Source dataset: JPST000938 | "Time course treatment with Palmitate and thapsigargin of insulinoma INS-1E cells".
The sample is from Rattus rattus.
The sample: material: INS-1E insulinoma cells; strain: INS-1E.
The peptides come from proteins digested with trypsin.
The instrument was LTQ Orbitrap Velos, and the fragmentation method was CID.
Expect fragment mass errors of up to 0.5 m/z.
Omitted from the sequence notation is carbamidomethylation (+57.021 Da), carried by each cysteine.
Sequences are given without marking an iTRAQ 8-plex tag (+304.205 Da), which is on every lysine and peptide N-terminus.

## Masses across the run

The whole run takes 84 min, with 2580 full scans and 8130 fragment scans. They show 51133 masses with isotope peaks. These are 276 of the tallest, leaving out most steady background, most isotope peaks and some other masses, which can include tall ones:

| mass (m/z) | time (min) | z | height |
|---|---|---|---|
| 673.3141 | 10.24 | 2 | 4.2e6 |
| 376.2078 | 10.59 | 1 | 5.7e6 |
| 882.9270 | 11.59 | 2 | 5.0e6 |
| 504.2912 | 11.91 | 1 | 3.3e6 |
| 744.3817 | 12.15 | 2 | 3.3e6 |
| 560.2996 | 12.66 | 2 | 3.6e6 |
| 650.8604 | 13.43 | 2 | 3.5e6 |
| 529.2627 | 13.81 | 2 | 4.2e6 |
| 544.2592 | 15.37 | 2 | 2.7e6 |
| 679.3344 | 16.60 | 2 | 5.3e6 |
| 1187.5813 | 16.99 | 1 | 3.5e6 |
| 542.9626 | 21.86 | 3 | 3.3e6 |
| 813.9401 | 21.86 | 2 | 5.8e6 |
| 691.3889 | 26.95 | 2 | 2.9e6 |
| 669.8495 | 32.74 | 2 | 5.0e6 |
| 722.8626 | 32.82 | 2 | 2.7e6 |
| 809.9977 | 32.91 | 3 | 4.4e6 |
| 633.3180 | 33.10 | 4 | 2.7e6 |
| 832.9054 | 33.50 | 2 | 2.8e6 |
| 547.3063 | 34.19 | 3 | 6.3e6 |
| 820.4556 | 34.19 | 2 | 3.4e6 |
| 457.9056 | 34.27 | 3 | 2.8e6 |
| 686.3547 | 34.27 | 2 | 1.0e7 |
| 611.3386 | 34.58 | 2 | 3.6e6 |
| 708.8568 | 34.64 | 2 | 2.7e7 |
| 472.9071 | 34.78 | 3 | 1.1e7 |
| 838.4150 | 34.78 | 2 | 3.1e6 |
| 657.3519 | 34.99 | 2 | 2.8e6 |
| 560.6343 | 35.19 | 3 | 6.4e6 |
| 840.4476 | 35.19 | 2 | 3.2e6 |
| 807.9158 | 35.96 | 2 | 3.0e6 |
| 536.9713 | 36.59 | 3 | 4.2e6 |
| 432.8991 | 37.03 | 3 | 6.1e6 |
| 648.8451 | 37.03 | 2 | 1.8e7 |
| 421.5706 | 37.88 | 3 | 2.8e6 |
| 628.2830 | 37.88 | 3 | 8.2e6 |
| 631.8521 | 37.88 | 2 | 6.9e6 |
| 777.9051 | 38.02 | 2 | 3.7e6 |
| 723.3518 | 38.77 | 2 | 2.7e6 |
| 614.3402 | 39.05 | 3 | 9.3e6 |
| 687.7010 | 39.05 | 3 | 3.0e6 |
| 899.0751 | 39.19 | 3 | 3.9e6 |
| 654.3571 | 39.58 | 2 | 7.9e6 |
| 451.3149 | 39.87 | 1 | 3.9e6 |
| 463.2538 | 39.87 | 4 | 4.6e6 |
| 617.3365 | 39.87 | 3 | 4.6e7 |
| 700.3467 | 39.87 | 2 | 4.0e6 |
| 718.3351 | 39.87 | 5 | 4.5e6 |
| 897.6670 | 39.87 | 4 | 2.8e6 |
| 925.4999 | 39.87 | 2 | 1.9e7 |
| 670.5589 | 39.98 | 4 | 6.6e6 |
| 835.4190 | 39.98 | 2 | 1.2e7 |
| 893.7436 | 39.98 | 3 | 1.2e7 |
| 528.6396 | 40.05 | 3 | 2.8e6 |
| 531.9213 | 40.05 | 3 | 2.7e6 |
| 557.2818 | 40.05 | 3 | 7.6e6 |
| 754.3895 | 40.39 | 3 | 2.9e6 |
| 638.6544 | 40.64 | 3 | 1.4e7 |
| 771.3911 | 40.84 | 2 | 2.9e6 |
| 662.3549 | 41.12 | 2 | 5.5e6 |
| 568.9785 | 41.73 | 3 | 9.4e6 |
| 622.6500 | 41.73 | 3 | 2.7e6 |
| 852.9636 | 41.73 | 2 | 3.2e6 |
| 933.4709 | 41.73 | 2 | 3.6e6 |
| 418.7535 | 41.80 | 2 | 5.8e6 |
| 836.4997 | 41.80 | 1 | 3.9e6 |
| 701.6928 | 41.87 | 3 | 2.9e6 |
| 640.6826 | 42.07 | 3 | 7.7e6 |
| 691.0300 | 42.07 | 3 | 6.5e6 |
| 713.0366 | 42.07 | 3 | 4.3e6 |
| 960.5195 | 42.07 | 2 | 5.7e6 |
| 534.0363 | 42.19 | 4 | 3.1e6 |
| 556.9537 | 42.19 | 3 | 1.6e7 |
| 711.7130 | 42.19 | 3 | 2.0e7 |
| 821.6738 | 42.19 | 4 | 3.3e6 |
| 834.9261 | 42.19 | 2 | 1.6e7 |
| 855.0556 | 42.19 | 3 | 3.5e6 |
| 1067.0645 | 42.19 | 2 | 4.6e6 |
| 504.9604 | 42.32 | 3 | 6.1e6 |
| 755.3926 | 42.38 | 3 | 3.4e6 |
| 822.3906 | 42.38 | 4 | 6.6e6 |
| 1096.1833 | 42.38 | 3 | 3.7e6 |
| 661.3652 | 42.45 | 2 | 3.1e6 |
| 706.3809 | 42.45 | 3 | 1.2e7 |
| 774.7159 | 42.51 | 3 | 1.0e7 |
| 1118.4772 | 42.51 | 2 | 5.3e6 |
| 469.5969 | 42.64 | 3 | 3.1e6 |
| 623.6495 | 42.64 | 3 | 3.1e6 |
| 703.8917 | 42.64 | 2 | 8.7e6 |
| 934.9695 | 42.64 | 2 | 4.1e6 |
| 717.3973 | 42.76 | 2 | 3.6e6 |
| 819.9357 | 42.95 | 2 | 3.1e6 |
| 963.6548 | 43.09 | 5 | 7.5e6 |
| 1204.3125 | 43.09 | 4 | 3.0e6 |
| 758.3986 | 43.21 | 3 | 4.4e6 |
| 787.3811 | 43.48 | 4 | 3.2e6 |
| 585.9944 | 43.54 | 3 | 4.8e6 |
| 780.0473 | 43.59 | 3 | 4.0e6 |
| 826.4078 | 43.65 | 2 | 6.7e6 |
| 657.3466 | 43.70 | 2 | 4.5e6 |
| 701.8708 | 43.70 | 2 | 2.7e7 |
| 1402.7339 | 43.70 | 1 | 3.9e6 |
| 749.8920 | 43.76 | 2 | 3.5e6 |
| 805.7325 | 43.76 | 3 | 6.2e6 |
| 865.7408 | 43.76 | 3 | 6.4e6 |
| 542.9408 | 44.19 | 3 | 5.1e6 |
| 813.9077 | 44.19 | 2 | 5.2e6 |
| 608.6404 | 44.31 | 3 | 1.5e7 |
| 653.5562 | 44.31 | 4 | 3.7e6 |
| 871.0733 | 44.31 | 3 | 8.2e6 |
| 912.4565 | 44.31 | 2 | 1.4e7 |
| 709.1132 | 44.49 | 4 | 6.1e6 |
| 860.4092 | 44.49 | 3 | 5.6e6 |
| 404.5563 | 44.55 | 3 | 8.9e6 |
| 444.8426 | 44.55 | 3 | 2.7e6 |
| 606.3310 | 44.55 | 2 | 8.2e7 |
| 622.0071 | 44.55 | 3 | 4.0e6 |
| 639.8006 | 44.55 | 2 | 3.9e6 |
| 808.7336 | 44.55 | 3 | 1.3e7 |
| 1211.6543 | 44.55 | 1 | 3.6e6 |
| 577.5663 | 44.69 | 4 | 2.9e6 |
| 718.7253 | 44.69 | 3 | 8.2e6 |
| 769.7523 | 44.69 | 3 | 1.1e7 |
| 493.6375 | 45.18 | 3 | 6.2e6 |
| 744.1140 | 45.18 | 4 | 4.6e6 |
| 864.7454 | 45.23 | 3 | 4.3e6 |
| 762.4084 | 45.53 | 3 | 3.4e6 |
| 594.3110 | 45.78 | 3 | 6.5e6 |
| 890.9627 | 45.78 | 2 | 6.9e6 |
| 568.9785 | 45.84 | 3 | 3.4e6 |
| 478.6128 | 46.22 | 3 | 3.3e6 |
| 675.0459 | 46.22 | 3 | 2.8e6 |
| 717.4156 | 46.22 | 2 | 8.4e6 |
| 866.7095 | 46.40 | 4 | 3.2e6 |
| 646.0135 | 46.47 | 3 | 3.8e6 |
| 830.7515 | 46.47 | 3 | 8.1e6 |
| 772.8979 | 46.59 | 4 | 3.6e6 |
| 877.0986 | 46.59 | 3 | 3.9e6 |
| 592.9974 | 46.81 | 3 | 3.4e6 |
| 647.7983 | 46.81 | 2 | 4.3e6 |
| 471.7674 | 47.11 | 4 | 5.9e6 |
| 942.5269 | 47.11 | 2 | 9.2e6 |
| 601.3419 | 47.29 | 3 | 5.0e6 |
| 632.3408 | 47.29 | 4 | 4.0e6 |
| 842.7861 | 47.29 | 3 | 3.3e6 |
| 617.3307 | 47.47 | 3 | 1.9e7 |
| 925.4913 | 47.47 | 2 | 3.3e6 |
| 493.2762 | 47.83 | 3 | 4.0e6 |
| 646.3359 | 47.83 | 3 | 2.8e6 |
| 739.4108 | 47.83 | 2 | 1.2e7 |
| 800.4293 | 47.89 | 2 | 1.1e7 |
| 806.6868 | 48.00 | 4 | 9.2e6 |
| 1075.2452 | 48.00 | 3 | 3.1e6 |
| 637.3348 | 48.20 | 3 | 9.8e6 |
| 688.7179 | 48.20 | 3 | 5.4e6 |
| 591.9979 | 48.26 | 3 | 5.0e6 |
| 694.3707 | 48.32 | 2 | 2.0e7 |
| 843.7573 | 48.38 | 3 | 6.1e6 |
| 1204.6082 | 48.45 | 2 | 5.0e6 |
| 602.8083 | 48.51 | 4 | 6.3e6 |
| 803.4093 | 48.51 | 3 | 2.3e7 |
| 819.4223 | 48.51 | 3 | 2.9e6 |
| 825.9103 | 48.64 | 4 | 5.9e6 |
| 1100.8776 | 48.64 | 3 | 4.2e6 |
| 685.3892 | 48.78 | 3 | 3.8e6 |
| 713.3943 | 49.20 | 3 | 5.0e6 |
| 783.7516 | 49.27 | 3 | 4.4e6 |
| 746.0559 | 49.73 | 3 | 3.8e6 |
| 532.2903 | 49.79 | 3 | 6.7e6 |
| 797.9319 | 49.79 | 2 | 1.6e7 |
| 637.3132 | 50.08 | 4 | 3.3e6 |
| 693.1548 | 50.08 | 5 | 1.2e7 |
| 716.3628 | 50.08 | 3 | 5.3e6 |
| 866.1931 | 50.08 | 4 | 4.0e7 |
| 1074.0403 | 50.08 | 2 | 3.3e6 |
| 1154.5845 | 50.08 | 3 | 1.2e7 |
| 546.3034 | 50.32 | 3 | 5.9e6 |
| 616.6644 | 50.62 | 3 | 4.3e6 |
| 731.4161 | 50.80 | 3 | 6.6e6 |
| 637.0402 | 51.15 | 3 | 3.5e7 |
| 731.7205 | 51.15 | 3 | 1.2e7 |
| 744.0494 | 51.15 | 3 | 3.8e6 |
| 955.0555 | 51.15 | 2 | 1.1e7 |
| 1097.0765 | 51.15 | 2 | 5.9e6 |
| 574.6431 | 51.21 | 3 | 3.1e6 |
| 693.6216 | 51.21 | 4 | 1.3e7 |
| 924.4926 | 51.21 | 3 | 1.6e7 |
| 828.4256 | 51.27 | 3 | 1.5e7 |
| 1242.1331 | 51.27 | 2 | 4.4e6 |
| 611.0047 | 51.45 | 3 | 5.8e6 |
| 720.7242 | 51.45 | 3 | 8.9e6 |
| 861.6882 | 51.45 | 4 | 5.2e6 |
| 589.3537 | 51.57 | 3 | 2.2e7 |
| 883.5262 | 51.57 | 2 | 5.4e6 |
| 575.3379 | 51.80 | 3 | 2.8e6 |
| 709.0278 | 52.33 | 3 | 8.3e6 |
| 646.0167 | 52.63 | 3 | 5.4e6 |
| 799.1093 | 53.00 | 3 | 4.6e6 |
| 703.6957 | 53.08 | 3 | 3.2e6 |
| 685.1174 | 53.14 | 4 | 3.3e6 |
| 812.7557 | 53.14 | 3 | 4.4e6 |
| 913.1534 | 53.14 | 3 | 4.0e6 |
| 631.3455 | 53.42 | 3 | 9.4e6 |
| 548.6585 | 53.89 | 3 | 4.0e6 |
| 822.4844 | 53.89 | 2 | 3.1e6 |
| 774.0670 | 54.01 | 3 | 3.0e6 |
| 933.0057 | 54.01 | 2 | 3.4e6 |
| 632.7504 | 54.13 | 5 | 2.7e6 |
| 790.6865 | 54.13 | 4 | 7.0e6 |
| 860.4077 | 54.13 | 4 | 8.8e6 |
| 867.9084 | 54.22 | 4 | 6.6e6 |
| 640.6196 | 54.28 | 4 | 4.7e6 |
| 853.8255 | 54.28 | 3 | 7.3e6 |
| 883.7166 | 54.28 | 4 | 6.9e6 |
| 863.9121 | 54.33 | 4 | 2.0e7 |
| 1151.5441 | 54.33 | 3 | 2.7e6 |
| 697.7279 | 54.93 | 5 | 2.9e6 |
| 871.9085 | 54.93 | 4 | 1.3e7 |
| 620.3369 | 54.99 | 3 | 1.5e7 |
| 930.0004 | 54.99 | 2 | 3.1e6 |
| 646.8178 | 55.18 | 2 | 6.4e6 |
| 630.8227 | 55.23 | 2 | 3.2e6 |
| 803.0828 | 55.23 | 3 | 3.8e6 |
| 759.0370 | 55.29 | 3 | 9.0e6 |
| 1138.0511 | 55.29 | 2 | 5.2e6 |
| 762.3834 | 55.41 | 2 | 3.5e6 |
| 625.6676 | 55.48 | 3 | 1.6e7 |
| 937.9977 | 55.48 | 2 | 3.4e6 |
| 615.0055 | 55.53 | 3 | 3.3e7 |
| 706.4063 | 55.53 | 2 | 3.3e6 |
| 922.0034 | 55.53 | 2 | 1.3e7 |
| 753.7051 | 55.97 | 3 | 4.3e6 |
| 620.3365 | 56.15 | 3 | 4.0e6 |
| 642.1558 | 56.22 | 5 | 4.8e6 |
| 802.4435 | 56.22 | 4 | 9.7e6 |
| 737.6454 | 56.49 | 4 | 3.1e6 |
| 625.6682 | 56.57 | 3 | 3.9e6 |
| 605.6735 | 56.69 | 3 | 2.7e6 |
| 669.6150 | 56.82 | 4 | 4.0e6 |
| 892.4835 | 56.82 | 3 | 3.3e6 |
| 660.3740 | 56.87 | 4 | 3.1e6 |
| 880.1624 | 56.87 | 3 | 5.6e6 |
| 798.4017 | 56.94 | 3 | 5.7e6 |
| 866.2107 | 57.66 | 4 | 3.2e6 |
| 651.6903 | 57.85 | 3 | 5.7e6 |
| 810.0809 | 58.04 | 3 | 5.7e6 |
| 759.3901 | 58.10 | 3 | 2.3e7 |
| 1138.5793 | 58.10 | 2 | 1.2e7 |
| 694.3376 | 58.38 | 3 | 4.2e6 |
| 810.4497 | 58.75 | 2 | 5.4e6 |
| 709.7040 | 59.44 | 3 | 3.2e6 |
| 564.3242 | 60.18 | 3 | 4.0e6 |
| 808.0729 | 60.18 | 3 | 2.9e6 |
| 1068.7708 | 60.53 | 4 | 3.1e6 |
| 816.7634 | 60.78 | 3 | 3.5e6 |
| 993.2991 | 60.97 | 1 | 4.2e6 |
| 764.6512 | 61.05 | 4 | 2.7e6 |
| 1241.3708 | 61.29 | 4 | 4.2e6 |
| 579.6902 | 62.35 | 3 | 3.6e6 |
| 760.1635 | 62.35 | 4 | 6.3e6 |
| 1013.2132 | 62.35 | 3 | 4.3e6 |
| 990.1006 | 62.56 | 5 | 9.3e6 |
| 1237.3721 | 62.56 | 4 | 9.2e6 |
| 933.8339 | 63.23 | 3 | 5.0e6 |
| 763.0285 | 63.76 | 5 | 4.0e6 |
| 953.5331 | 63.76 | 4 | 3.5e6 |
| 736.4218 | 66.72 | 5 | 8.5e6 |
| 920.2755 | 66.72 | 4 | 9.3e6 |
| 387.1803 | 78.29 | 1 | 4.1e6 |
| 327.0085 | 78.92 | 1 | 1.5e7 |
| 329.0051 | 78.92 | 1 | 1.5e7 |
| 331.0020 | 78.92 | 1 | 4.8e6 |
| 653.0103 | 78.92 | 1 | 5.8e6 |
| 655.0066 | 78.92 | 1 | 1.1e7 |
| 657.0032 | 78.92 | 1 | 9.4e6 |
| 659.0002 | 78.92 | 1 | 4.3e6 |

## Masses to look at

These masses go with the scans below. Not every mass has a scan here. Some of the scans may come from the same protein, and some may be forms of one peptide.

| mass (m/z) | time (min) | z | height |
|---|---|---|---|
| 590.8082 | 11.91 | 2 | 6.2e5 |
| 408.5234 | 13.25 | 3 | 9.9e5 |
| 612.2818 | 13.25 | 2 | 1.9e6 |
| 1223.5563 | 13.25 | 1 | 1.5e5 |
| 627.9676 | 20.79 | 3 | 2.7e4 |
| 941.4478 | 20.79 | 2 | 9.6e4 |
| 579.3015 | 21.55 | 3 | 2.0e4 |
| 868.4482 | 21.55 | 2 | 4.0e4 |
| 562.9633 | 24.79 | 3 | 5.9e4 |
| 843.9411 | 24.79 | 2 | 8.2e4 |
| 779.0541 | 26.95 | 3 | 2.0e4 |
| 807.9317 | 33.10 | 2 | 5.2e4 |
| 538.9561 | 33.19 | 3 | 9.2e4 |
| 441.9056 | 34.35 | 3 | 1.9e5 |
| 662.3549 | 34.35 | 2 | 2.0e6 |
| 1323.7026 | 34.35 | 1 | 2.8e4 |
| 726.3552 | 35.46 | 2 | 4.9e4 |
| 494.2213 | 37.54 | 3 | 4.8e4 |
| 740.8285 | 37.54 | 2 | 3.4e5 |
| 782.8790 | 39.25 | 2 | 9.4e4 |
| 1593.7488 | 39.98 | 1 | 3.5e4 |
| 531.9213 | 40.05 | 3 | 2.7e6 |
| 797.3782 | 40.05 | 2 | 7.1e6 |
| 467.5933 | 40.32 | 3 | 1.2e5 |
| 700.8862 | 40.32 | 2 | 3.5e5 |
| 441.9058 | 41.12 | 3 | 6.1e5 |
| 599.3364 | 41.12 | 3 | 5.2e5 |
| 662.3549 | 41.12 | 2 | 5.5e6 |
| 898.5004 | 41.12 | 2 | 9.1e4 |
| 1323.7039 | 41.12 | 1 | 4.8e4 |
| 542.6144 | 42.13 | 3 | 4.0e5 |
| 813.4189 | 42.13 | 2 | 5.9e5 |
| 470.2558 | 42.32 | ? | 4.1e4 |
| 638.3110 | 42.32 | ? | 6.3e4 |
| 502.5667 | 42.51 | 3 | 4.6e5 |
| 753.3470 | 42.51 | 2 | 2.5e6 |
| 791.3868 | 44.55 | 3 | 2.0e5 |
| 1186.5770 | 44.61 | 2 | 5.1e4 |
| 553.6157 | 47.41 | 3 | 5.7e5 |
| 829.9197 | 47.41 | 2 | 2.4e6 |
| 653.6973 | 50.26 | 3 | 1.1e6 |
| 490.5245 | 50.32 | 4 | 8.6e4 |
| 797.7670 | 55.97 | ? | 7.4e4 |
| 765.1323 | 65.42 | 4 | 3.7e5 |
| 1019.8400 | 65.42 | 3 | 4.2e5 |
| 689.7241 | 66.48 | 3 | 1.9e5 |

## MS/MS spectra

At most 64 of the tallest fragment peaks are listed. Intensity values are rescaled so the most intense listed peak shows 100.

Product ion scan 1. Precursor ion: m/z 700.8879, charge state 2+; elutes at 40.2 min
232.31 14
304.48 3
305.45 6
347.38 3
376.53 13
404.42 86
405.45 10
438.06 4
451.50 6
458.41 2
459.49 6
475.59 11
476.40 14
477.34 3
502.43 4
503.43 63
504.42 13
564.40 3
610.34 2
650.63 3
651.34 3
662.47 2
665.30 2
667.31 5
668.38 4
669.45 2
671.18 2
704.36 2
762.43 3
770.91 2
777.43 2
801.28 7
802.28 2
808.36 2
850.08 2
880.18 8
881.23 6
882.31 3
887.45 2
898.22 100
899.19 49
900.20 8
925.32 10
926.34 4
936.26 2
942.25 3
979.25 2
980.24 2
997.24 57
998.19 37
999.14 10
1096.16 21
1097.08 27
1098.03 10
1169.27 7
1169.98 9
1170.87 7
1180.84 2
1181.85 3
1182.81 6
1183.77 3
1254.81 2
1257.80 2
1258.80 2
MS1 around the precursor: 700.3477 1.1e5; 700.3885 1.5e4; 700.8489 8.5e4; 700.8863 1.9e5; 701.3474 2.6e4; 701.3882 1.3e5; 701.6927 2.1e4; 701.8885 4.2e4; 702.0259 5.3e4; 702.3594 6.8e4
What each peak is:
y_2	232.31
y_4	476.40
y_7	801.28
y_8	898.22
y_9	997.24
b_1	404.42
b_2	503.43
b_6	925.32
a_1	376.53
a_2	475.59
b_1 13C	405.45
y_4 13C	477.34
b_2 13C	504.42
y_7 13C	802.28
y_8 13C	899.19
b_6 13C	926.34
y_9 13C	998.19
Call: VVPPLDEDGR
Confidence: 0.99
Protein: Cyclin-dependent kinase 2 (Cdk2, Q63699, Rattus norvegicus)

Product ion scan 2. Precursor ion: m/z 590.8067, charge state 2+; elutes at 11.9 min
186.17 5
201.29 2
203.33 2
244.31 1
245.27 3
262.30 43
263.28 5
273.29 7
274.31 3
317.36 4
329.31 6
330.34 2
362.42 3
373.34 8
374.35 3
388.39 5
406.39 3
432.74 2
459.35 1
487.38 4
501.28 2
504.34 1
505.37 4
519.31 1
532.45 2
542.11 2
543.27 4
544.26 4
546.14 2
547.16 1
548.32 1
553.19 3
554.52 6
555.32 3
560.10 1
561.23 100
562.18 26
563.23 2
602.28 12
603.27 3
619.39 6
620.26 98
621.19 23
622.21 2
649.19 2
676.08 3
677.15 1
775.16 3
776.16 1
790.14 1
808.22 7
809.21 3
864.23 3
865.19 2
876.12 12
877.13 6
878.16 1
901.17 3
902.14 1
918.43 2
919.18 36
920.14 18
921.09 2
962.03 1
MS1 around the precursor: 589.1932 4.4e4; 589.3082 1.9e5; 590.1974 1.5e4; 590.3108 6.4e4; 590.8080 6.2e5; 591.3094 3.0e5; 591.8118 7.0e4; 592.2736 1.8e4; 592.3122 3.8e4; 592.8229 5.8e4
What each peak is:
y_2	262.30
y_5	561.23
y_7(2+)	388.39
b_1	406.39
b_2	505.37
b_3	620.26
b_6	919.18
y_5-H2O	543.27
b_2-H2O	487.38
b_3-H2O	602.28
y_5 13C	562.18
b_3-H2O 13C	603.27
b_3 13C	621.19
b_6 13C	920.14
Call: TVDPSDSR
Confidence: 0.90
Protein: WD repeat-containing protein 81 (Wdr81, D4A929, Rattus norvegicus)

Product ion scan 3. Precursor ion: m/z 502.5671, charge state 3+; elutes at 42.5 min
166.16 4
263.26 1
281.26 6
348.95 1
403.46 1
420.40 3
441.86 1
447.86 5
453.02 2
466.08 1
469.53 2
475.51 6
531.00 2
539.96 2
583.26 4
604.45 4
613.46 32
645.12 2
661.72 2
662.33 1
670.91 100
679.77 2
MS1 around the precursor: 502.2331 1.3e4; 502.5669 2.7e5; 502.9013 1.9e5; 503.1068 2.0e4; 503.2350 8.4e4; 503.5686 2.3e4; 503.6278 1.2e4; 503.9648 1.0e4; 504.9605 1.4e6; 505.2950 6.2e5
What each peak is:
y_1	166.16
y_2	281.26
b_1	420.40
b_2	583.26
b_5(2+)	453.02
b_7(2+)	539.96
b_8(2+)	613.46
b_9(2+)	670.91
b_8-H2O(2+)	604.45
Call: DYLAHSSM[Oxidation]DF
Confidence: 0.99
Protein: Probable ATP-dependent RNA helicase DDX41 (Ddx41, A6KAR2, Rattus norvegicus)

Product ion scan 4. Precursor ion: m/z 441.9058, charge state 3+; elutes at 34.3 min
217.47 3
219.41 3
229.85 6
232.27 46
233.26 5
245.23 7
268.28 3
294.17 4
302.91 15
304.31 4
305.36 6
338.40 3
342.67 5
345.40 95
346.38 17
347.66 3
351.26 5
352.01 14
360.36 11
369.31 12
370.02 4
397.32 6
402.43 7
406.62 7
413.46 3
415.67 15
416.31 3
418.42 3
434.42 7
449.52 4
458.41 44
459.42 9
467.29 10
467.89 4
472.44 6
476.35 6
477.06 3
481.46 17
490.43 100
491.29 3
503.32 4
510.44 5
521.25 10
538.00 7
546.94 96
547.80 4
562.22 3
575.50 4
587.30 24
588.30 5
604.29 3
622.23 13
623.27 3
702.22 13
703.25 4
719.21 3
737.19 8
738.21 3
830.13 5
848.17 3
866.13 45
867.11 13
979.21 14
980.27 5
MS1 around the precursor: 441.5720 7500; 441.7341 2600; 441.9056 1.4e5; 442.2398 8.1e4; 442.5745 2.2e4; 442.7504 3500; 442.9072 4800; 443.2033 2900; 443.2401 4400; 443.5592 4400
What each peak is:
y_2	232.27
y_3	345.40
y_4	458.41
y_4(2+)	229.85
y_5	587.30
y_5(2+)	294.17
y_6	702.22
y_6(2+)	352.01
b_2	521.25
b_3	622.23
b_4	737.19
b_4(2+)	369.31
b_5	866.13
b_6	979.21
b_6(2+)	490.43
b_7(2+)	546.94
b_2-H2O	503.32
b_3-H2O	604.29
b_4-H2O(2+)	360.36
b_6-H2O(2+)	481.46
y_4 13C	459.42
y_5 13C	588.30
b_3 13C	623.27
y_6 13C	703.25
b_4 13C	738.21
b_5 13C	867.11
b_6 13C	980.27
Call: ESTDEILGR
Confidence: 0.99
Protein: Rab3 GTPase-activating protein catalytic subunit (Fragments) (Rab3gap1, P69735, Rattus norvegicus)

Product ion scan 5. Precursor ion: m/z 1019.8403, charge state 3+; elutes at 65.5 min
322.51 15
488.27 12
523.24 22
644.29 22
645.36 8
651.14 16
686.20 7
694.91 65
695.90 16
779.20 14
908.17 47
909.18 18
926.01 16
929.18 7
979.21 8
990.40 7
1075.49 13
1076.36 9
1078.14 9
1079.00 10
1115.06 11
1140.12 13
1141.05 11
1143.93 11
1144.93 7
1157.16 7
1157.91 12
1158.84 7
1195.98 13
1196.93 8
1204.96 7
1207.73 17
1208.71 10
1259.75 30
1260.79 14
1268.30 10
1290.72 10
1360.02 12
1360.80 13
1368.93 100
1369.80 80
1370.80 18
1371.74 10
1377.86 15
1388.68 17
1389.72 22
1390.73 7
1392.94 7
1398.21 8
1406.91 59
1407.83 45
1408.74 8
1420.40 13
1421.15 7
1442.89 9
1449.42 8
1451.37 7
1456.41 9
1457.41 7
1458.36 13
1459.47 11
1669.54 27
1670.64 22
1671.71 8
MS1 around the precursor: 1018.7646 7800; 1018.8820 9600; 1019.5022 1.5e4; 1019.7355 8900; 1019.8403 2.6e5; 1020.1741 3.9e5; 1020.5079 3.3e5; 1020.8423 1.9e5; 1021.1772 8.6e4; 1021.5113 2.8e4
What each peak is:
y_4	488.27
y_5(2+)	322.51
y_12	1388.68
y_12(2+)	694.91
y_16(2+)	926.01
y_19(2+)	1075.49
y_20(2+)	1140.12
y_22(2+)	1268.30
b_1	523.24
b_2	651.14
b_3	779.20
b_4	908.17
b_11	1669.54
b_18(2+)	1207.73
b_21(2+)	1406.91
b_9-H2O	1389.72
y_5 or y_11(2+)	644.29
b_4 13C	909.18
b_9-H2O 13C	1390.73
b_11 13C	1670.64
Call: W[Dioxidation]QQEVAETVFDTINAETDRLEAR
Confidence: 0.90
Protein: Beta-adrenergic receptor kinase 1 (Grk2, P26817, Rattus norvegicus)

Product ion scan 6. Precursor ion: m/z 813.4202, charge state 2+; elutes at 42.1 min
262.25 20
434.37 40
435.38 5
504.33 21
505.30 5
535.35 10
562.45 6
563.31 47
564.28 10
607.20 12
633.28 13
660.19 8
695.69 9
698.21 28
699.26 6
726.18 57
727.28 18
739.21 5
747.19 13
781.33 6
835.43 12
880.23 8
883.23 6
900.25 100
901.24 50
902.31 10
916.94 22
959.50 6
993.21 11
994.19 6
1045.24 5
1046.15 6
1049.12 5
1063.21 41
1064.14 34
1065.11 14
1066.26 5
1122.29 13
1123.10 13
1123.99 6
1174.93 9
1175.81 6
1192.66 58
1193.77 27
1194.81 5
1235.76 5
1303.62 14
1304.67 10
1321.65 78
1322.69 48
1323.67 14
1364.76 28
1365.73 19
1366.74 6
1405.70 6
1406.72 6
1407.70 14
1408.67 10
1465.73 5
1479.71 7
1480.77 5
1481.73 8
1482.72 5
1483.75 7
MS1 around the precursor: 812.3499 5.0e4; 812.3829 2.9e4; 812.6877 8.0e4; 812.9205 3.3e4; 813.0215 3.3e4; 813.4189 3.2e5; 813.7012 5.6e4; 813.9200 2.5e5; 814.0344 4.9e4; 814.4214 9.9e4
What each peak is:
y_2	262.25
y_4	504.33
y_5	633.28
y_8	900.25
y_9	1063.21
y_10	1192.66
b_1	434.37
b_2	563.31
b_3	726.18
b_8	1235.76
b_9	1364.76
a_2	535.35
a_3	698.21
b_1 13C	435.38
y_4 13C	505.30
b_2 13C	564.28
b_3 13C	727.28
y_8 13C	901.24
y_9 13C	1064.14
y_10 13C	1193.77
b_9 13C	1365.73
Call: EEYPGIEIESR
Confidence: 0.99
Protein: Migration and invasion enhancer 1 (Mien1, D3ZSU7, Rattus norvegicus)

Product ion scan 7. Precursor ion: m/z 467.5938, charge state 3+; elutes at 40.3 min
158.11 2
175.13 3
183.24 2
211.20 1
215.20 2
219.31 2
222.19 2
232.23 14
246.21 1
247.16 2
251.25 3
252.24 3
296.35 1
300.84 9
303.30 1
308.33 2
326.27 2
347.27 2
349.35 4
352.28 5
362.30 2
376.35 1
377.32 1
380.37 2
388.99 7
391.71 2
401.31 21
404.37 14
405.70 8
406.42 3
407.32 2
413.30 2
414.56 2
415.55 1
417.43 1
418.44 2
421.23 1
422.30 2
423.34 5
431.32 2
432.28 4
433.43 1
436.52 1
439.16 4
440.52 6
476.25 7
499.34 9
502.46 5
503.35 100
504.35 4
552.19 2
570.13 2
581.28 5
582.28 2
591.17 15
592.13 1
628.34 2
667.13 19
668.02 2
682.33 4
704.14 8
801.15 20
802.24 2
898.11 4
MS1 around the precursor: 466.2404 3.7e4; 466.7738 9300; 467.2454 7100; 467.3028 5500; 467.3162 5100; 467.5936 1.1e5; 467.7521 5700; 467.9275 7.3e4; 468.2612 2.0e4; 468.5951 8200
Same neutral mass as scan 1, at another charge and at about the same time. The peaks in common include scan 1's b_1, b_2, y_2, y_4 and y_7.
What each peak is:
y_1	175.13
y_2	232.23
y_3	347.27
y_4	476.25
y_5	591.17
y_6	704.14
y_7	801.15
y_7(2+)	401.31
y_9(2+)	499.34
b_1	404.37
b_2	503.35
b_3(2+)	300.84
b_5(2+)	405.70
b_2 13C	504.35
y_5 13C	592.13
y_7 13C	802.24
Call: VVPPLDEDGR
Confidence: 0.99
Protein: Cyclin-dependent kinase 2 (Cdk2, Q63699, Rattus norvegicus)

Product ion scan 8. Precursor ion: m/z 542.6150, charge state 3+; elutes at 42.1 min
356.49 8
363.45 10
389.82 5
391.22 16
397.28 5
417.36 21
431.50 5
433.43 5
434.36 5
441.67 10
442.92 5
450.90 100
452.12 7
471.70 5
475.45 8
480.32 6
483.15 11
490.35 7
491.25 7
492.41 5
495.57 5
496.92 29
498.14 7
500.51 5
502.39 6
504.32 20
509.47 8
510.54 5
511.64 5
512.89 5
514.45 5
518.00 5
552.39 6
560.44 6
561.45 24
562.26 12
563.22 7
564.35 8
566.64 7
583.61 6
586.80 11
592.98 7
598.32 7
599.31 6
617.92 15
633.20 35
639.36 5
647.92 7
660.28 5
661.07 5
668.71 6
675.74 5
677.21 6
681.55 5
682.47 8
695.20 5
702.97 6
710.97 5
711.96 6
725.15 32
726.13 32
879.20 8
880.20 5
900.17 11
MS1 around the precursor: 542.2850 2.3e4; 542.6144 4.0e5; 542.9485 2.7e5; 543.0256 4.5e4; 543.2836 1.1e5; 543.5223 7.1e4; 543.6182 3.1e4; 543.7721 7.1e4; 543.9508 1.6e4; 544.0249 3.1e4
The same neutral mass as scan 6, in a different charge state and at about the same time. Recurring here: scan 6's y_4, y_5 and y_8.
What each peak is:
y_3	391.22
y_4	504.32
y_5	633.20
y_8	900.17
y_8(2+)	450.90
y_8-H2O(2+)	441.67
b_3 or b_10(2+)	726.13
Call: EEYPGIEIESR
Confidence: 0.99
Protein: Migration and invasion enhancer 1 (Mien1, D3ZSU7, Rattus norvegicus)

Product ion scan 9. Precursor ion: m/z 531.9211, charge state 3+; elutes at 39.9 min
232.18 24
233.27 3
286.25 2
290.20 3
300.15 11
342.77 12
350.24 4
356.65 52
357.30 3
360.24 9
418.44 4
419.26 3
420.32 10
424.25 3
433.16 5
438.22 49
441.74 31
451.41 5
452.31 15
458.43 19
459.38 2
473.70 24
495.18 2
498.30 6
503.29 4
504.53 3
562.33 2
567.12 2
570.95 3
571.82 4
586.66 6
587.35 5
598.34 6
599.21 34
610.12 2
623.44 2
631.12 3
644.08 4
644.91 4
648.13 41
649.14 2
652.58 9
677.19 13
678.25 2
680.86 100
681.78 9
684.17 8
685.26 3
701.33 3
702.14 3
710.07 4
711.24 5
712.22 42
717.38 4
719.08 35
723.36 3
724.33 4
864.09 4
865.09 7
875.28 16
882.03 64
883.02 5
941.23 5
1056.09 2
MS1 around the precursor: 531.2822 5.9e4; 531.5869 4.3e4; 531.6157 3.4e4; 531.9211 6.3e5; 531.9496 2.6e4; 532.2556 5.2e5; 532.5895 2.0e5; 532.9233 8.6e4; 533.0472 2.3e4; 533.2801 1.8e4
What each peak is:
y_5	648.13
y_6	719.08
y_6(2+)	360.24
y_7	882.03
y_7(2+)	441.74
y_8(2+)	498.30
y_9(2+)	571.82
b_1	452.31
b_2	599.21
b_2(2+)	300.15
b_3	712.22
b_3(2+)	356.65
b_4	875.28
b_4(2+)	438.22
b_5(2+)	473.70
b_8(2+)	652.58
a_3	684.17
y_5 13C	649.14
y_7 13C	883.02
Call: M[Oxidation]FLYADNEDR
Confidence: 0.99
Protein: Vacuolar protein sorting-associated protein VTA1 homolog (Vta1, A6JP73, Rattus norvegicus)

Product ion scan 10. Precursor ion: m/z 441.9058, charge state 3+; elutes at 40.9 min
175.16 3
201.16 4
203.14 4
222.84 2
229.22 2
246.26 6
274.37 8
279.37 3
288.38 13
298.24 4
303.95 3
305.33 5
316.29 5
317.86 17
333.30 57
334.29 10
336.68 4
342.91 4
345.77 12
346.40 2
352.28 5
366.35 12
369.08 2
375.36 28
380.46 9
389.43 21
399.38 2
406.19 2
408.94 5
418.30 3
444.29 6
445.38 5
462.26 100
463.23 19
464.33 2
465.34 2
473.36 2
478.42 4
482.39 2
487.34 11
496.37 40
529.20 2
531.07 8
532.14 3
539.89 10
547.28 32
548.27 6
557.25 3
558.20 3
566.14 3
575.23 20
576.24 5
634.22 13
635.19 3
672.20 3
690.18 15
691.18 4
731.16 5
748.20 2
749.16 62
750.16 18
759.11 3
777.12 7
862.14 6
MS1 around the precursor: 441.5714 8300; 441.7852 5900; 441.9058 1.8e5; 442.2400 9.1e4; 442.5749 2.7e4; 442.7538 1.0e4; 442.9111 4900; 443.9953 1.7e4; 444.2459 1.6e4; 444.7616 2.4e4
What each peak is:
y_1	175.16
y_3	333.30
y_4	462.26
y_5(2+)	288.38
y_6	690.18
y_6(2+)	345.77
y_7(2+)	389.43
b_2	547.28
b_3	634.22
b_3(2+)	317.86
b_4	749.16
b_4(2+)	375.36
b_6(2+)	496.37
b_7(2+)	539.89
b_4-H2O(2+)	366.35
b_6-H2O(2+)	487.34
a_1	406.19
y_7-H2O(2+) or y_7-NH3(2+)	380.46
y_5 or b_8(2+)	575.23
y_4 13C	463.23
b_2 13C	548.27
b_3 13C	635.19
y_6 13C	691.18
b_4 13C	750.16
Call: ELSDLESAR
Confidence: 0.99
Protein: Multifunctional protein CAD (Cad, A0A8I5ZMM2, Rattus norvegicus)

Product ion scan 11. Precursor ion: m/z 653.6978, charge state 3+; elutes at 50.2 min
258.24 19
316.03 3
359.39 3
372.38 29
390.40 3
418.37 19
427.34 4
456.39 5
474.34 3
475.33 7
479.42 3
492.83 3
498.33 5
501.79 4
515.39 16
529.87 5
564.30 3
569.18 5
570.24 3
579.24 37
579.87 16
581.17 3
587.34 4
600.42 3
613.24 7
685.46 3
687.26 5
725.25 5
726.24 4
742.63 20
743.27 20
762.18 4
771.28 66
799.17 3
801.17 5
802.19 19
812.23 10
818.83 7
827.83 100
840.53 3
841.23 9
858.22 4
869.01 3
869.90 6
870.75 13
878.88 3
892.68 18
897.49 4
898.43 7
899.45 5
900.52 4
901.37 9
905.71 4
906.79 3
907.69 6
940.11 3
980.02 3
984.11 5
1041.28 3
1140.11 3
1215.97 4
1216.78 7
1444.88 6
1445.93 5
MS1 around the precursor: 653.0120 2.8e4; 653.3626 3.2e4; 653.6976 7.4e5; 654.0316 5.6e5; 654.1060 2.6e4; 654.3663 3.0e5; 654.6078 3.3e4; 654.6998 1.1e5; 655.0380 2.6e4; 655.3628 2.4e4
What each peak is:
y_4	515.39
y_4(2+)	258.24
y_6(2+)	372.38
y_8(2+)	479.42
y_9(2+)	529.87
y_10(2+)	579.24
y_13(2+)	742.63
y_14(2+)	771.28
b_1	418.37
b_2	475.33
b_5	802.19
b_6	901.37
b_7(2+)	501.79
b_9	1216.78
b_11	1444.88
y_3-NH3	427.34
y_4-NH3	498.33
y_7-H2O	840.53
a_1	390.40
b_11 13C	1445.93
Call: LGPDDVTVDIDAIRR
Confidence: 0.99
Protein: Ubiquitin-protein ligase E3A (Ube3a, A0ABK0L068, Rattus norvegicus)

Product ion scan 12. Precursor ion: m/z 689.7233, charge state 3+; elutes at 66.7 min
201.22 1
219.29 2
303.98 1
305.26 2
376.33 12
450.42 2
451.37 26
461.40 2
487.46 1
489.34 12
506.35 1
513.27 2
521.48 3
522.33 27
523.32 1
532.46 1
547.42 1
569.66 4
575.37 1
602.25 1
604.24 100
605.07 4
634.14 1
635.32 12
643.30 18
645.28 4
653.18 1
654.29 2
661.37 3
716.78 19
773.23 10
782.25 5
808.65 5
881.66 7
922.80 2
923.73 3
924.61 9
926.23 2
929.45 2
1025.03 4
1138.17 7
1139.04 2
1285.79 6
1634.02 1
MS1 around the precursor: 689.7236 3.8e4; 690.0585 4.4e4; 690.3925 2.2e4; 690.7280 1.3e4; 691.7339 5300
What each peak is:
y_1	451.37
y_2	522.33
y_3	635.32
y_4	782.25
y_5	929.45
b_7(2+)	569.66
b_8	1285.79
b_8(2+)	643.30
b_9(2+)	716.78
b_10(2+)	773.23
y_2 13C	523.32
Call: EVYDDVLFFLAK
Confidence: 0.99
Protein: Pre-mRNA processing factor 40 homolog B (Prpf40b, A0ABK0M0G0, Rattus norvegicus)

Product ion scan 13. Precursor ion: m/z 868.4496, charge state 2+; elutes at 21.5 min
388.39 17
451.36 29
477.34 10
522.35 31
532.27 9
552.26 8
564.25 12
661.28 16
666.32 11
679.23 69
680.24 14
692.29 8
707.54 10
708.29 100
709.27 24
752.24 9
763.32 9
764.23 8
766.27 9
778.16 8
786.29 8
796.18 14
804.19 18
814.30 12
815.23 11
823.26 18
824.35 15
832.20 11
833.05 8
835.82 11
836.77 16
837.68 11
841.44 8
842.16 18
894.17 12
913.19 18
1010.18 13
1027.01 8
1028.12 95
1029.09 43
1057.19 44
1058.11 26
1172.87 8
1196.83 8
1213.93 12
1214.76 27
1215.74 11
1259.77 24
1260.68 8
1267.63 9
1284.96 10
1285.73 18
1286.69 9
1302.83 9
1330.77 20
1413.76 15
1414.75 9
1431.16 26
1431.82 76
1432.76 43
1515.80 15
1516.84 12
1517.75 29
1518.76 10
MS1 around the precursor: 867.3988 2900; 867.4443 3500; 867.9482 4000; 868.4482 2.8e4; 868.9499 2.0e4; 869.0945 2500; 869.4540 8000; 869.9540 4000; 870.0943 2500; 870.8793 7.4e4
What each peak is:
y_1	451.36
y_2	522.35
y_4	708.29
y_5	823.26
y_6	894.17
y_7	1057.19
y_10	1330.77
b_2	477.34
b_3	564.25
b_4	679.23
b_5	842.16
b_6	913.19
b_7	1028.12
b_4-H2O	661.28
b_4 13C	680.24
y_4 13C	709.27
b_7 13C	1029.09
y_7 13C	1058.11
Call: TASDYADGEAK
Confidence: 0.99
Protein: E3 SUMO-protein ligase RanBP2 (Ranbp2, A0A8I5YC36, Rattus norvegicus)

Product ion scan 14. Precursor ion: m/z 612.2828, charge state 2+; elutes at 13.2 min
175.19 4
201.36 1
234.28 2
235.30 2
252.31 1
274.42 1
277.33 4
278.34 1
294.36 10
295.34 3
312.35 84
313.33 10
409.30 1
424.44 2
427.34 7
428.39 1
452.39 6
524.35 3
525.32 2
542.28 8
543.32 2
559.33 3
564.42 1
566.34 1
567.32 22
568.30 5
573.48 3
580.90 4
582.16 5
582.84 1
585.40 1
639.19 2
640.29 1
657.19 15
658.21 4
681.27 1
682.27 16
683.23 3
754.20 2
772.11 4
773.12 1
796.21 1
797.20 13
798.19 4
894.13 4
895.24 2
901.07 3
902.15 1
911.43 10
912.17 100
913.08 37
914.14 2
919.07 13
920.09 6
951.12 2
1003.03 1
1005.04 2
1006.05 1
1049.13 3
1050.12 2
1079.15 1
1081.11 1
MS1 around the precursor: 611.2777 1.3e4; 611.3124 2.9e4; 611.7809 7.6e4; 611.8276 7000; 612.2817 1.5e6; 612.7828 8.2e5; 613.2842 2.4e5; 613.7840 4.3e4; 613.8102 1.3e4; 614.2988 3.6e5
What each peak is:
y_1	175.19
y_2	312.35
y_3	427.34
y_4	542.28
y_5	657.19
y_6	772.11
b_1	452.39
b_2	567.32
b_3	682.27
b_4	797.20
b_5	912.17
y_2-H2O	294.36
y_4-H2O	524.35
y_5-H2O	639.19
a_1	424.44
y_3 13C	428.39
y_4 13C	543.32
b_2 13C	568.30
y_5 13C	658.21
b_3 13C	683.23
y_6 13C	773.12
b_4 13C	798.19
b_5 13C	913.08
Call: FDDDDHR
Confidence: 0.99
Protein: Lupus La protein homolog (Ssb, P38656, Rattus norvegicus)

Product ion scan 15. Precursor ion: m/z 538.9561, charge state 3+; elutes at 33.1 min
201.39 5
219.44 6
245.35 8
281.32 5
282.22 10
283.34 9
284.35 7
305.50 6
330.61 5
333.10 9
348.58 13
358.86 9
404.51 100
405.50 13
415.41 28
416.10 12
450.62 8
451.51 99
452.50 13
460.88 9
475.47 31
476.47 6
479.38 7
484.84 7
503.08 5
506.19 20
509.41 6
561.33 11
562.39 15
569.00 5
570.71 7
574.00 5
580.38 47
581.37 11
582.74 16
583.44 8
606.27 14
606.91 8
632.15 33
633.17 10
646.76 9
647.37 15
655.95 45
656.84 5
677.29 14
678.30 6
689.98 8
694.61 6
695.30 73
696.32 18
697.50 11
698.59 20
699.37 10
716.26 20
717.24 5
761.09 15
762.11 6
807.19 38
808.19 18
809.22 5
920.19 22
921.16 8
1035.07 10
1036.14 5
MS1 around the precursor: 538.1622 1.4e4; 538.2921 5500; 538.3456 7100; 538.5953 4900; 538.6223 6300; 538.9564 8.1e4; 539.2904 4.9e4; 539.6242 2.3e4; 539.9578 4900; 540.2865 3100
What each peak is:
y_1	451.51
y_2	580.38
y_3	695.30
y_5(2+)	484.84
y_7(2+)	570.71
y_8(2+)	606.27
b_2	475.47
b_4	647.37
b_5	807.19
b_6(2+)	460.88
b_8(2+)	582.74
y_3-H2O	677.29
b_7-H2O(2+)	509.41
b_8-H2O(2+)	574.00
y_1 13C	452.50
b_2 13C	476.47
y_2 13C	581.37
y_3 13C	696.32
b_5 13C	808.19
Call: VAGDCLDEK
Confidence: 0.99
Protein: Leucine-rich repeat-containing protein 59 (Lrrc59, Q5RJR8, Rattus norvegicus)

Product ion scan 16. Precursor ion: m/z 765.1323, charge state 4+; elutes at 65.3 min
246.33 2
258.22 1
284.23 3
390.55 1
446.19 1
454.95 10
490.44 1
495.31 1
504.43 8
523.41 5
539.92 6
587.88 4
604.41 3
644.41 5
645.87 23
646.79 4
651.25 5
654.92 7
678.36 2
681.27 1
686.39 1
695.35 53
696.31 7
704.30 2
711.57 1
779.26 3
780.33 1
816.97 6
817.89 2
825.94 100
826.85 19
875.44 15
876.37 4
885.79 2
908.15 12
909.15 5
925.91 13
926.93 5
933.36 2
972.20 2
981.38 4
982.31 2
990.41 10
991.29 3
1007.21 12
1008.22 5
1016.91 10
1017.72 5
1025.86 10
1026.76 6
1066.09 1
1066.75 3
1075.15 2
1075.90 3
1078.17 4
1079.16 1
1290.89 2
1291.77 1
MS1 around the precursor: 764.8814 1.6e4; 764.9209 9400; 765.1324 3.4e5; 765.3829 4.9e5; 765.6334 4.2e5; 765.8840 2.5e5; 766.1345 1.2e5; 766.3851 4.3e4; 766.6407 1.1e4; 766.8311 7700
Same neutral mass as scan 5, in a different charge state and at about the same time. The peaks in common include that scan's b_1, b_2, b_3, b_4, y_12(2+) and y_16(2+).
What each peak is:
y_10(2+)	587.88
y_12(2+)	695.35
y_14(2+)	825.94
y_15(2+)	875.44
y_16(2+)	925.91
b_1	523.41
b_2	651.25
b_3	779.26
b_4	908.15
b_4(2+)	454.95
b_5	1007.21
b_12(2+)	885.79
y_14-H2O(2+)	816.97
y_17-H2O(2+)	981.38
y_18-H2O(2+)	1016.91
b_13-H2O(2+)	933.36
y_18(2+) or b_15-H2O(2+)	1025.86
b_3 13C	780.33
b_4 13C	909.15
b_5 13C	1008.22
Call: W[Dioxidation]QQEVAETVFDTINAETDRLEAR
Confidence: 0.90
Protein: Beta-adrenergic receptor kinase 1 (Grk2, P26817, Rattus norvegicus)

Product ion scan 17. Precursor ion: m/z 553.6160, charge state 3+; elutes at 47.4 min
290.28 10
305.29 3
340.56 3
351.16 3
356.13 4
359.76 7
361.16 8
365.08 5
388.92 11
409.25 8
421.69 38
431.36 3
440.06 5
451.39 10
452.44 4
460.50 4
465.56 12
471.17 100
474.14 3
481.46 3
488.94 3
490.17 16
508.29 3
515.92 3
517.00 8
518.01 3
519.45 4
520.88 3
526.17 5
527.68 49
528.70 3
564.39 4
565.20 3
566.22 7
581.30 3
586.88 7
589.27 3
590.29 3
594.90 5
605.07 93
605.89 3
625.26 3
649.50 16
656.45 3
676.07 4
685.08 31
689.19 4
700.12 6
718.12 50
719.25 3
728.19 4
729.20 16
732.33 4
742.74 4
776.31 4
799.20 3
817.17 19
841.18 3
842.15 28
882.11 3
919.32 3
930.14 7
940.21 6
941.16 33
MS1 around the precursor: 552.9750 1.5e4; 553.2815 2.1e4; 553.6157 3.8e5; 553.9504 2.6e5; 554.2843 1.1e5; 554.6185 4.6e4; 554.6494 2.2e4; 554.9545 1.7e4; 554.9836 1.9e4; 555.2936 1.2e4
What each peak is:
y_2	290.28
y_3	361.16
y_4	490.17
y_5	605.07
y_6	718.12
y_7	817.17
y_7(2+)	409.25
y_8(2+)	465.56
b_2	566.22
b_3	729.20
b_4	842.15
b_4(2+)	421.69
b_5	941.16
b_5(2+)	471.17
b_6(2+)	527.68
b_8(2+)	649.50
b_9(2+)	685.08
y_5 13C	605.89
y_6 13C	719.25
Call: CTYLVLDEADR
Confidence: 0.99
Protein: RNA helicase (Ddx17, A6HSS3, Rattus norvegicus)

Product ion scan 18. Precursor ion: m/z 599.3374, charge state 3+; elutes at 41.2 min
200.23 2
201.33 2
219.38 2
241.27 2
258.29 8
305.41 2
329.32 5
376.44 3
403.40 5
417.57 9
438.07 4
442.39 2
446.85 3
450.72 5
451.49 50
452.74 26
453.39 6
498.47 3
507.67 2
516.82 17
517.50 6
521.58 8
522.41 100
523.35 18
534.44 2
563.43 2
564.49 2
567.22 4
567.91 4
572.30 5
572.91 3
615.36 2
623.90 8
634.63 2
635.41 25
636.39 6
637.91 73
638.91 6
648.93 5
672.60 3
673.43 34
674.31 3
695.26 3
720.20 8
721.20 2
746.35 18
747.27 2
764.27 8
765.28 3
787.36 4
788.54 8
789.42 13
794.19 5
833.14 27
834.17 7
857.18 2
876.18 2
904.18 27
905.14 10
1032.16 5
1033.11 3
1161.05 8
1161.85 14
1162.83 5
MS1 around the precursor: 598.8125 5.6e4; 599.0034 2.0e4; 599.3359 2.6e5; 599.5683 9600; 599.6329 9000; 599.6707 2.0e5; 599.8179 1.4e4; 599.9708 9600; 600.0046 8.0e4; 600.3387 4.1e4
What each peak is:
y_1	451.49
y_2	522.41
y_3	635.41
y_4	764.27
y_5(2+)	446.85
b_4	720.20
b_5	833.14
b_5(2+)	417.57
b_6	904.18
b_7(2+)	516.82
b_9(2+)	637.91
b_10(2+)	673.43
y_4-H2O	746.35
y_2 13C	523.35
y_3 13C	636.39
b_4 13C	721.20
y_4-H2O 13C	747.27
y_4 13C	765.28
b_5 13C	834.17
b_6 13C	905.14
Call: ANDDLAQEIAK
Confidence: 0.99
Protein: Protein O-glucosyltransferase 1 (Poglut1, G3V9D0, Rattus norvegicus)

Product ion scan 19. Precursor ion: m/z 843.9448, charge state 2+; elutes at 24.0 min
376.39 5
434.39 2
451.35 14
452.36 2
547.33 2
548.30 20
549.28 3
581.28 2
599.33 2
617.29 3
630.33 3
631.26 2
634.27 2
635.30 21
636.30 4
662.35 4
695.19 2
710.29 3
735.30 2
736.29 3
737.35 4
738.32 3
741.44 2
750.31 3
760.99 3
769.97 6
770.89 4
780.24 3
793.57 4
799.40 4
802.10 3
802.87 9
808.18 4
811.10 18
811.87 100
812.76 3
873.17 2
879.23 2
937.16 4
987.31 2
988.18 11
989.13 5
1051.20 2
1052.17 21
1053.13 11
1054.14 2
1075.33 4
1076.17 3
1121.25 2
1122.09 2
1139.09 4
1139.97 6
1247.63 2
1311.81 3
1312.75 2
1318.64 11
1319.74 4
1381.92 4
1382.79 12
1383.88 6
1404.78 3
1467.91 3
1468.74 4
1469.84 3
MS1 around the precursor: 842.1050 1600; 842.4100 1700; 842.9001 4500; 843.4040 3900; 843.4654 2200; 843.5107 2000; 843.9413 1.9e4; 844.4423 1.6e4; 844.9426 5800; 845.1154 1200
What each peak is:
y_1	451.35
y_3	635.30
y_4	750.31
y_9	1311.81
b_1	376.39
b_3 or y_2	548.30
y_1 13C	452.36
y_3 13C	636.30
y_9 13C	1312.75
Call: AGDM[Oxidation]LEDSPK
Confidence: 0.99
Protein: Hepatoma-derived growth factor (Hdgf, Q8VHK7, Rattus norvegicus)

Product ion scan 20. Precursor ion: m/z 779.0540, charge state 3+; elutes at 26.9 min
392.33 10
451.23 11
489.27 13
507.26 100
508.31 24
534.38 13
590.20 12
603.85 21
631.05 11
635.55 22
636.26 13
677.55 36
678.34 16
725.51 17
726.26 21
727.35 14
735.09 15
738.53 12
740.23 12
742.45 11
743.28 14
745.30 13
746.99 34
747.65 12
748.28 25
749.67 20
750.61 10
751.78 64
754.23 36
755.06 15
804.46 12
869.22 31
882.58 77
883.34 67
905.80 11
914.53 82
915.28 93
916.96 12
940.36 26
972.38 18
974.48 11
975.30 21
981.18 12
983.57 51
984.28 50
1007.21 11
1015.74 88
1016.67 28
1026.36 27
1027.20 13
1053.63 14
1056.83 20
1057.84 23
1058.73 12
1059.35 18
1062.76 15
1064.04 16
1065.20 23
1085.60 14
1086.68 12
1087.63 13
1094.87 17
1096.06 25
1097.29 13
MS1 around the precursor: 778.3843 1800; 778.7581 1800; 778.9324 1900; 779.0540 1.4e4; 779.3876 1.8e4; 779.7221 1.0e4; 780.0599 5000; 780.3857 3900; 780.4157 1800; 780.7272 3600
What each peak is:
y_1	451.23
y_13(2+)	915.28
y_14(2+)	972.38
b_1	392.33
b_2	507.26
b_5	748.28
b_11(2+)	740.23
b_13(2+)	869.22
b_2-H2O	489.27
b_2 13C	508.31
Call: SN[Deamidated]GALSTEEREEEM[Oxidation]K
Confidence: 0.70
Next best: something unlisted (0.30)
Protein: ELKS/RAB6-interacting/CAST family member 1 (Erc1, A0A8I6GKZ4, Rattus norvegicus), if the peptide is right

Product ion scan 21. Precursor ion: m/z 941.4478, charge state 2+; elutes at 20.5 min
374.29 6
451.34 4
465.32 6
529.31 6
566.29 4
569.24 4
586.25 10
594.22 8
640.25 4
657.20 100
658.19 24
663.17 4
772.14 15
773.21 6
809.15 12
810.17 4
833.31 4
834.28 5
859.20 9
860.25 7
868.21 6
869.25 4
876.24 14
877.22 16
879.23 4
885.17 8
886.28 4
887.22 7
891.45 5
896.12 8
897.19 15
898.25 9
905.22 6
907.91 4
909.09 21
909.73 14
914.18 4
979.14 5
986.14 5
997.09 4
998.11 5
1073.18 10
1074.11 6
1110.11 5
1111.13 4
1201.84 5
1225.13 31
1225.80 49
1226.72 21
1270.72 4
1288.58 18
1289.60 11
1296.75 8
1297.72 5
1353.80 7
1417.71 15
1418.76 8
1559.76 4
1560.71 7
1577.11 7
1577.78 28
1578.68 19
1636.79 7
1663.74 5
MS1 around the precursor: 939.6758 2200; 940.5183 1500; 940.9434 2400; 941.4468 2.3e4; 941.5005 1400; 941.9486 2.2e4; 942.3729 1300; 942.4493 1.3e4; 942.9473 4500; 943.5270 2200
What each peak is:
y_5	529.31
y_6	586.25
y_7	657.20
y_8	772.14
y_9	885.17
y_11	1073.18
y_13	1288.58
y_14	1417.71
b_2	594.22
b_4	809.15
b_5	896.12
b_8	1225.13
b_9	1296.75
b_13	1636.79
y_6-NH3	569.24
y_7-NH3	640.25
b_3-H2O	663.17
b_5-NH3	879.23
a_2	566.29
y_7 13C	658.19
y_8 13C	773.21
b_4 13C	810.17
y_9 13C	886.28
y_11 13C	1074.11
y_13 13C	1289.60
b_9 13C	1297.72
y_14 13C	1418.76
Call: CESQSTLDAGPGEAR
Confidence: 0.99
Protein: Neuronal pentraxin-1 (Nptx1, P47971, Rattus norvegicus)

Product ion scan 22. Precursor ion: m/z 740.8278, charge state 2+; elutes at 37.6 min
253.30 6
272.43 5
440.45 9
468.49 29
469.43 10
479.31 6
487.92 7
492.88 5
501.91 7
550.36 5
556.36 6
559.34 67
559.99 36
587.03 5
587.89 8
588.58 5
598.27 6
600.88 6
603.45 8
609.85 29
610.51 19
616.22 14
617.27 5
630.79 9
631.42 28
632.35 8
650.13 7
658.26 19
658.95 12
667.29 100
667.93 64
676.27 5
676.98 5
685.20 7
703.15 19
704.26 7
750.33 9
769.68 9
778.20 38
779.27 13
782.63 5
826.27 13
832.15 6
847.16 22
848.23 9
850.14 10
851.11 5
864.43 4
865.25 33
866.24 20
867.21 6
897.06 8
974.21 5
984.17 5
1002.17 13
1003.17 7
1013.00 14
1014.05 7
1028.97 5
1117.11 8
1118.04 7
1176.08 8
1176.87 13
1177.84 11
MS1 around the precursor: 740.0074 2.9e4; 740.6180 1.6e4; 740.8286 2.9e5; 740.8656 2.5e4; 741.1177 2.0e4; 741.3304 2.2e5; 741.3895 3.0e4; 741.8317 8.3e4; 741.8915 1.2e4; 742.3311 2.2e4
What each peak is:
y_5	616.22
y_6	703.15
y_7	850.14
y_8	1013.00
b_2	631.42
b_3	778.20
b_4	865.25
b_5	1002.17
b_6(2+)	559.34
b_7(2+)	609.85
b_8(2+)	667.29
y_6-H2O	685.20
y_7-H2O	832.15
b_4-H2O	847.16
a_3	750.33
y_5 13C	617.27
b_2 13C	632.35
y_6 13C	704.26
b_3 13C	779.27
b_4-H2O 13C	848.23
y_7 13C	851.11
b_4 13C	866.24
b_5 13C	1003.17
y_8 13C	1014.05
Call: YYFSHDTDE
Confidence: 0.99
Protein: Ubiquitin-like modifier activating enzyme 6 (Uba6, A0ABK0LTY5, Rattus norvegicus)

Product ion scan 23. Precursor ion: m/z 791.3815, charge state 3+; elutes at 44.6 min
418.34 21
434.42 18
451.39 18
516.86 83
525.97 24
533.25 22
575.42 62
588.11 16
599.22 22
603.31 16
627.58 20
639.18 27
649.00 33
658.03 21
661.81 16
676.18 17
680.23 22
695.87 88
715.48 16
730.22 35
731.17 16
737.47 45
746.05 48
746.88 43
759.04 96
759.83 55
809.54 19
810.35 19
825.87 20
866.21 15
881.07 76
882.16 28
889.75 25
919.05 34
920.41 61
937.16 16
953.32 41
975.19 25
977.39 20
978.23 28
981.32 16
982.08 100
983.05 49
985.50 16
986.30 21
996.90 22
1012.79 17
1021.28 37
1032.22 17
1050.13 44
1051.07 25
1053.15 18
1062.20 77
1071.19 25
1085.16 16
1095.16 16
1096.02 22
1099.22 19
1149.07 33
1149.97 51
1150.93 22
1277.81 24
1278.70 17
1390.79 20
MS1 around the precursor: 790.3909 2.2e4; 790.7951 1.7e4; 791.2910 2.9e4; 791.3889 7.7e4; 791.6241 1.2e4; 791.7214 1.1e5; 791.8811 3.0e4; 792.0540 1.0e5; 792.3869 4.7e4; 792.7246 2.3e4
What each peak is:
y_5	533.25
y_6	680.23
y_8	881.07
y_9	982.08
y_10	1095.16
y_12(2+)	661.81
y_17(2+)	919.05
b_6	937.16
b_7	1050.13
b_9(2+)	639.18
b_10(2+)	695.87
b_11(2+)	746.05
b_14(2+)	920.41
b_15(2+)	978.23
b_16(2+)	1021.28
b_17(2+)	1071.19
b_18(2+)	1099.22
b_7-H2O	1032.22
y_8 13C	882.16
y_9 13C	983.05
b_7 13C	1051.07
Call: ACNDATLVQITSNM[Oxidation]DSVGR
Confidence: 0.90
Protein: Guanine nucleotide-binding protein subunit beta-4 (Gnb4, O35353, Rattus norvegicus)

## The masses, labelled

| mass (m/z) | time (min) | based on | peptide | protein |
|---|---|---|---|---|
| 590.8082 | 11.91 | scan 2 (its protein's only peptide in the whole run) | TVDPSDSR | Wdr81 (rests on one peptide) |
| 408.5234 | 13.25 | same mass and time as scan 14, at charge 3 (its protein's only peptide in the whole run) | FDDDDHR | Ssb (rests on one peptide) |
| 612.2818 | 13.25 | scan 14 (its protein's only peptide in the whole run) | FDDDDHR | Ssb (rests on one peptide) |
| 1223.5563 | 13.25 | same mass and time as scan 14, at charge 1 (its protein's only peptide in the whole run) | FDDDDHR | Ssb (rests on one peptide) |
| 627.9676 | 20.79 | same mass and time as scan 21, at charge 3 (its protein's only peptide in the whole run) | CESQSTLDAGPGEAR | Nptx1 (rests on one peptide) |
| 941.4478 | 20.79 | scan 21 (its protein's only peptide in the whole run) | CESQSTLDAGPGEAR | Nptx1 (rests on one peptide) |
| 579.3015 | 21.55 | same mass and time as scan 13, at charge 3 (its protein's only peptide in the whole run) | TASDYADGEAK | Ranbp2 (rests on one peptide) |
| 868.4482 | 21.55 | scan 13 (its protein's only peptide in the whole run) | TASDYADGEAK | Ranbp2 (rests on one peptide) |
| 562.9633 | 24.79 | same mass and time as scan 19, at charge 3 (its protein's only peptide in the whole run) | AGDM[Oxidation]LEDSPK | Hdgf (rests on one peptide) |
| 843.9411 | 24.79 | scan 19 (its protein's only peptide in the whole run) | AGDM[Oxidation]LEDSPK | Hdgf (rests on one peptide) |
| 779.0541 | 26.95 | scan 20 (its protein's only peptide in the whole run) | SN[Deamidated]GALSTEEREEEM[Oxidation]K (uncertain) | Erc1, if the peptide is right (rests on one peptide) |
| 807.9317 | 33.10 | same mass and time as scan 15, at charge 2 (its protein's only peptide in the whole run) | VAGDCLDEK | Lrrc59 (rests on one peptide) |
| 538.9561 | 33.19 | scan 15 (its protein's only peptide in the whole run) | VAGDCLDEK | Lrrc59 (rests on one peptide) |
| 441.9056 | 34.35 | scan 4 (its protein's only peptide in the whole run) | ESTDEILGR | Rab3gap1 (rests on one peptide) |
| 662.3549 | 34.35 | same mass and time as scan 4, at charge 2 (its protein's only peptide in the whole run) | ESTDEILGR | Rab3gap1 (rests on one peptide) |
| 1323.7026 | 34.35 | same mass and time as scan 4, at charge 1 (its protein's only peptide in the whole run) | ESTDEILGR | Rab3gap1 (rests on one peptide) |
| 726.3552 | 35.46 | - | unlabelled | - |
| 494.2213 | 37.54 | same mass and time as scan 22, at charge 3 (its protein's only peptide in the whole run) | YYFSHDTDE | Uba6 (rests on one peptide) |
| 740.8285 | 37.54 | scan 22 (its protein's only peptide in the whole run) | YYFSHDTDE | Uba6 (rests on one peptide) |
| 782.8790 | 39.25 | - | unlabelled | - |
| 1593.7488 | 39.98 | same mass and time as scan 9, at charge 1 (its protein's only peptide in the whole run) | M[Oxidation]FLYADNEDR | Vta1 (rests on one peptide) |
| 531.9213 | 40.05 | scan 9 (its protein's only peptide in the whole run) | M[Oxidation]FLYADNEDR | Vta1 (rests on one peptide) |
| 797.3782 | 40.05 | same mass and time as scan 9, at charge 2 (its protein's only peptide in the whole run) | M[Oxidation]FLYADNEDR | Vta1 (rests on one peptide) |
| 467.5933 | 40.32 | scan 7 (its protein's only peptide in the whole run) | VVPPLDEDGR | Cdk2 (rests on one peptide) |
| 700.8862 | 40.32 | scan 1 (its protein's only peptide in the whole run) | VVPPLDEDGR | Cdk2 (rests on one peptide) |
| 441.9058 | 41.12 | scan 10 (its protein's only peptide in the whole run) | ELSDLESAR | Cad (rests on one peptide) |
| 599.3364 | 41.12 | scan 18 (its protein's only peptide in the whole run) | ANDDLAQEIAK | Poglut1 (rests on one peptide) |
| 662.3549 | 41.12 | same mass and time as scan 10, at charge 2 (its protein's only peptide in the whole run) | ELSDLESAR | Cad (rests on one peptide) |
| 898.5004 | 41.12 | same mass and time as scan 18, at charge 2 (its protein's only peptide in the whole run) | ANDDLAQEIAK | Poglut1 (rests on one peptide) |
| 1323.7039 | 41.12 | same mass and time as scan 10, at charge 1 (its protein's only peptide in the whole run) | ELSDLESAR | Cad (rests on one peptide) |
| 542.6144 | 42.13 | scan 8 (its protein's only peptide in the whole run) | EEYPGIEIESR | Mien1 (rests on one peptide) |
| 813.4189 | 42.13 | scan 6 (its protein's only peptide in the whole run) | EEYPGIEIESR | Mien1 (rests on one peptide) |
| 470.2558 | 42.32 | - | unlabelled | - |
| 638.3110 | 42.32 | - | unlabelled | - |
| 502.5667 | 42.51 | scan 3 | DYLAHSSM[Oxidation]DF | Ddx41 |
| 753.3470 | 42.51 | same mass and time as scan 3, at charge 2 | DYLAHSSM[Oxidation]DF | Ddx41 |
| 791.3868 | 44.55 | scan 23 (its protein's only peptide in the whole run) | ACNDATLVQITSNM[Oxidation]DSVGR | Gnb4 (rests on one peptide) |
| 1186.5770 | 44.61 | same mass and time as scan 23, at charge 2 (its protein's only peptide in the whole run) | ACNDATLVQITSNM[Oxidation]DSVGR | Gnb4 (rests on one peptide) |
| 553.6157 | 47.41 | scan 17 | CTYLVLDEADR | Ddx17 |
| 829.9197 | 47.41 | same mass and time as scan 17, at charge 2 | CTYLVLDEADR | Ddx17 |
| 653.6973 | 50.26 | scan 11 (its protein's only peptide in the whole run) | LGPDDVTVDIDAIRR | Ube3a (rests on one peptide) |
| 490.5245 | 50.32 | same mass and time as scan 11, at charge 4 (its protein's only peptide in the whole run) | LGPDDVTVDIDAIRR | Ube3a (rests on one peptide) |
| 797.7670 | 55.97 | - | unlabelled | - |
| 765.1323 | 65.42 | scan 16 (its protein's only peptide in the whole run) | W[Dioxidation]QQEVAETVFDTINAETDRLEAR | Grk2 (rests on one peptide) |
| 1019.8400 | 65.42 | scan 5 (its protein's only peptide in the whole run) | W[Dioxidation]QQEVAETVFDTINAETDRLEAR | Grk2 (rests on one peptide) |
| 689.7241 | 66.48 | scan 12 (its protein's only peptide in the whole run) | EVYDDVLFFLAK | Prpf40b (rests on one peptide) |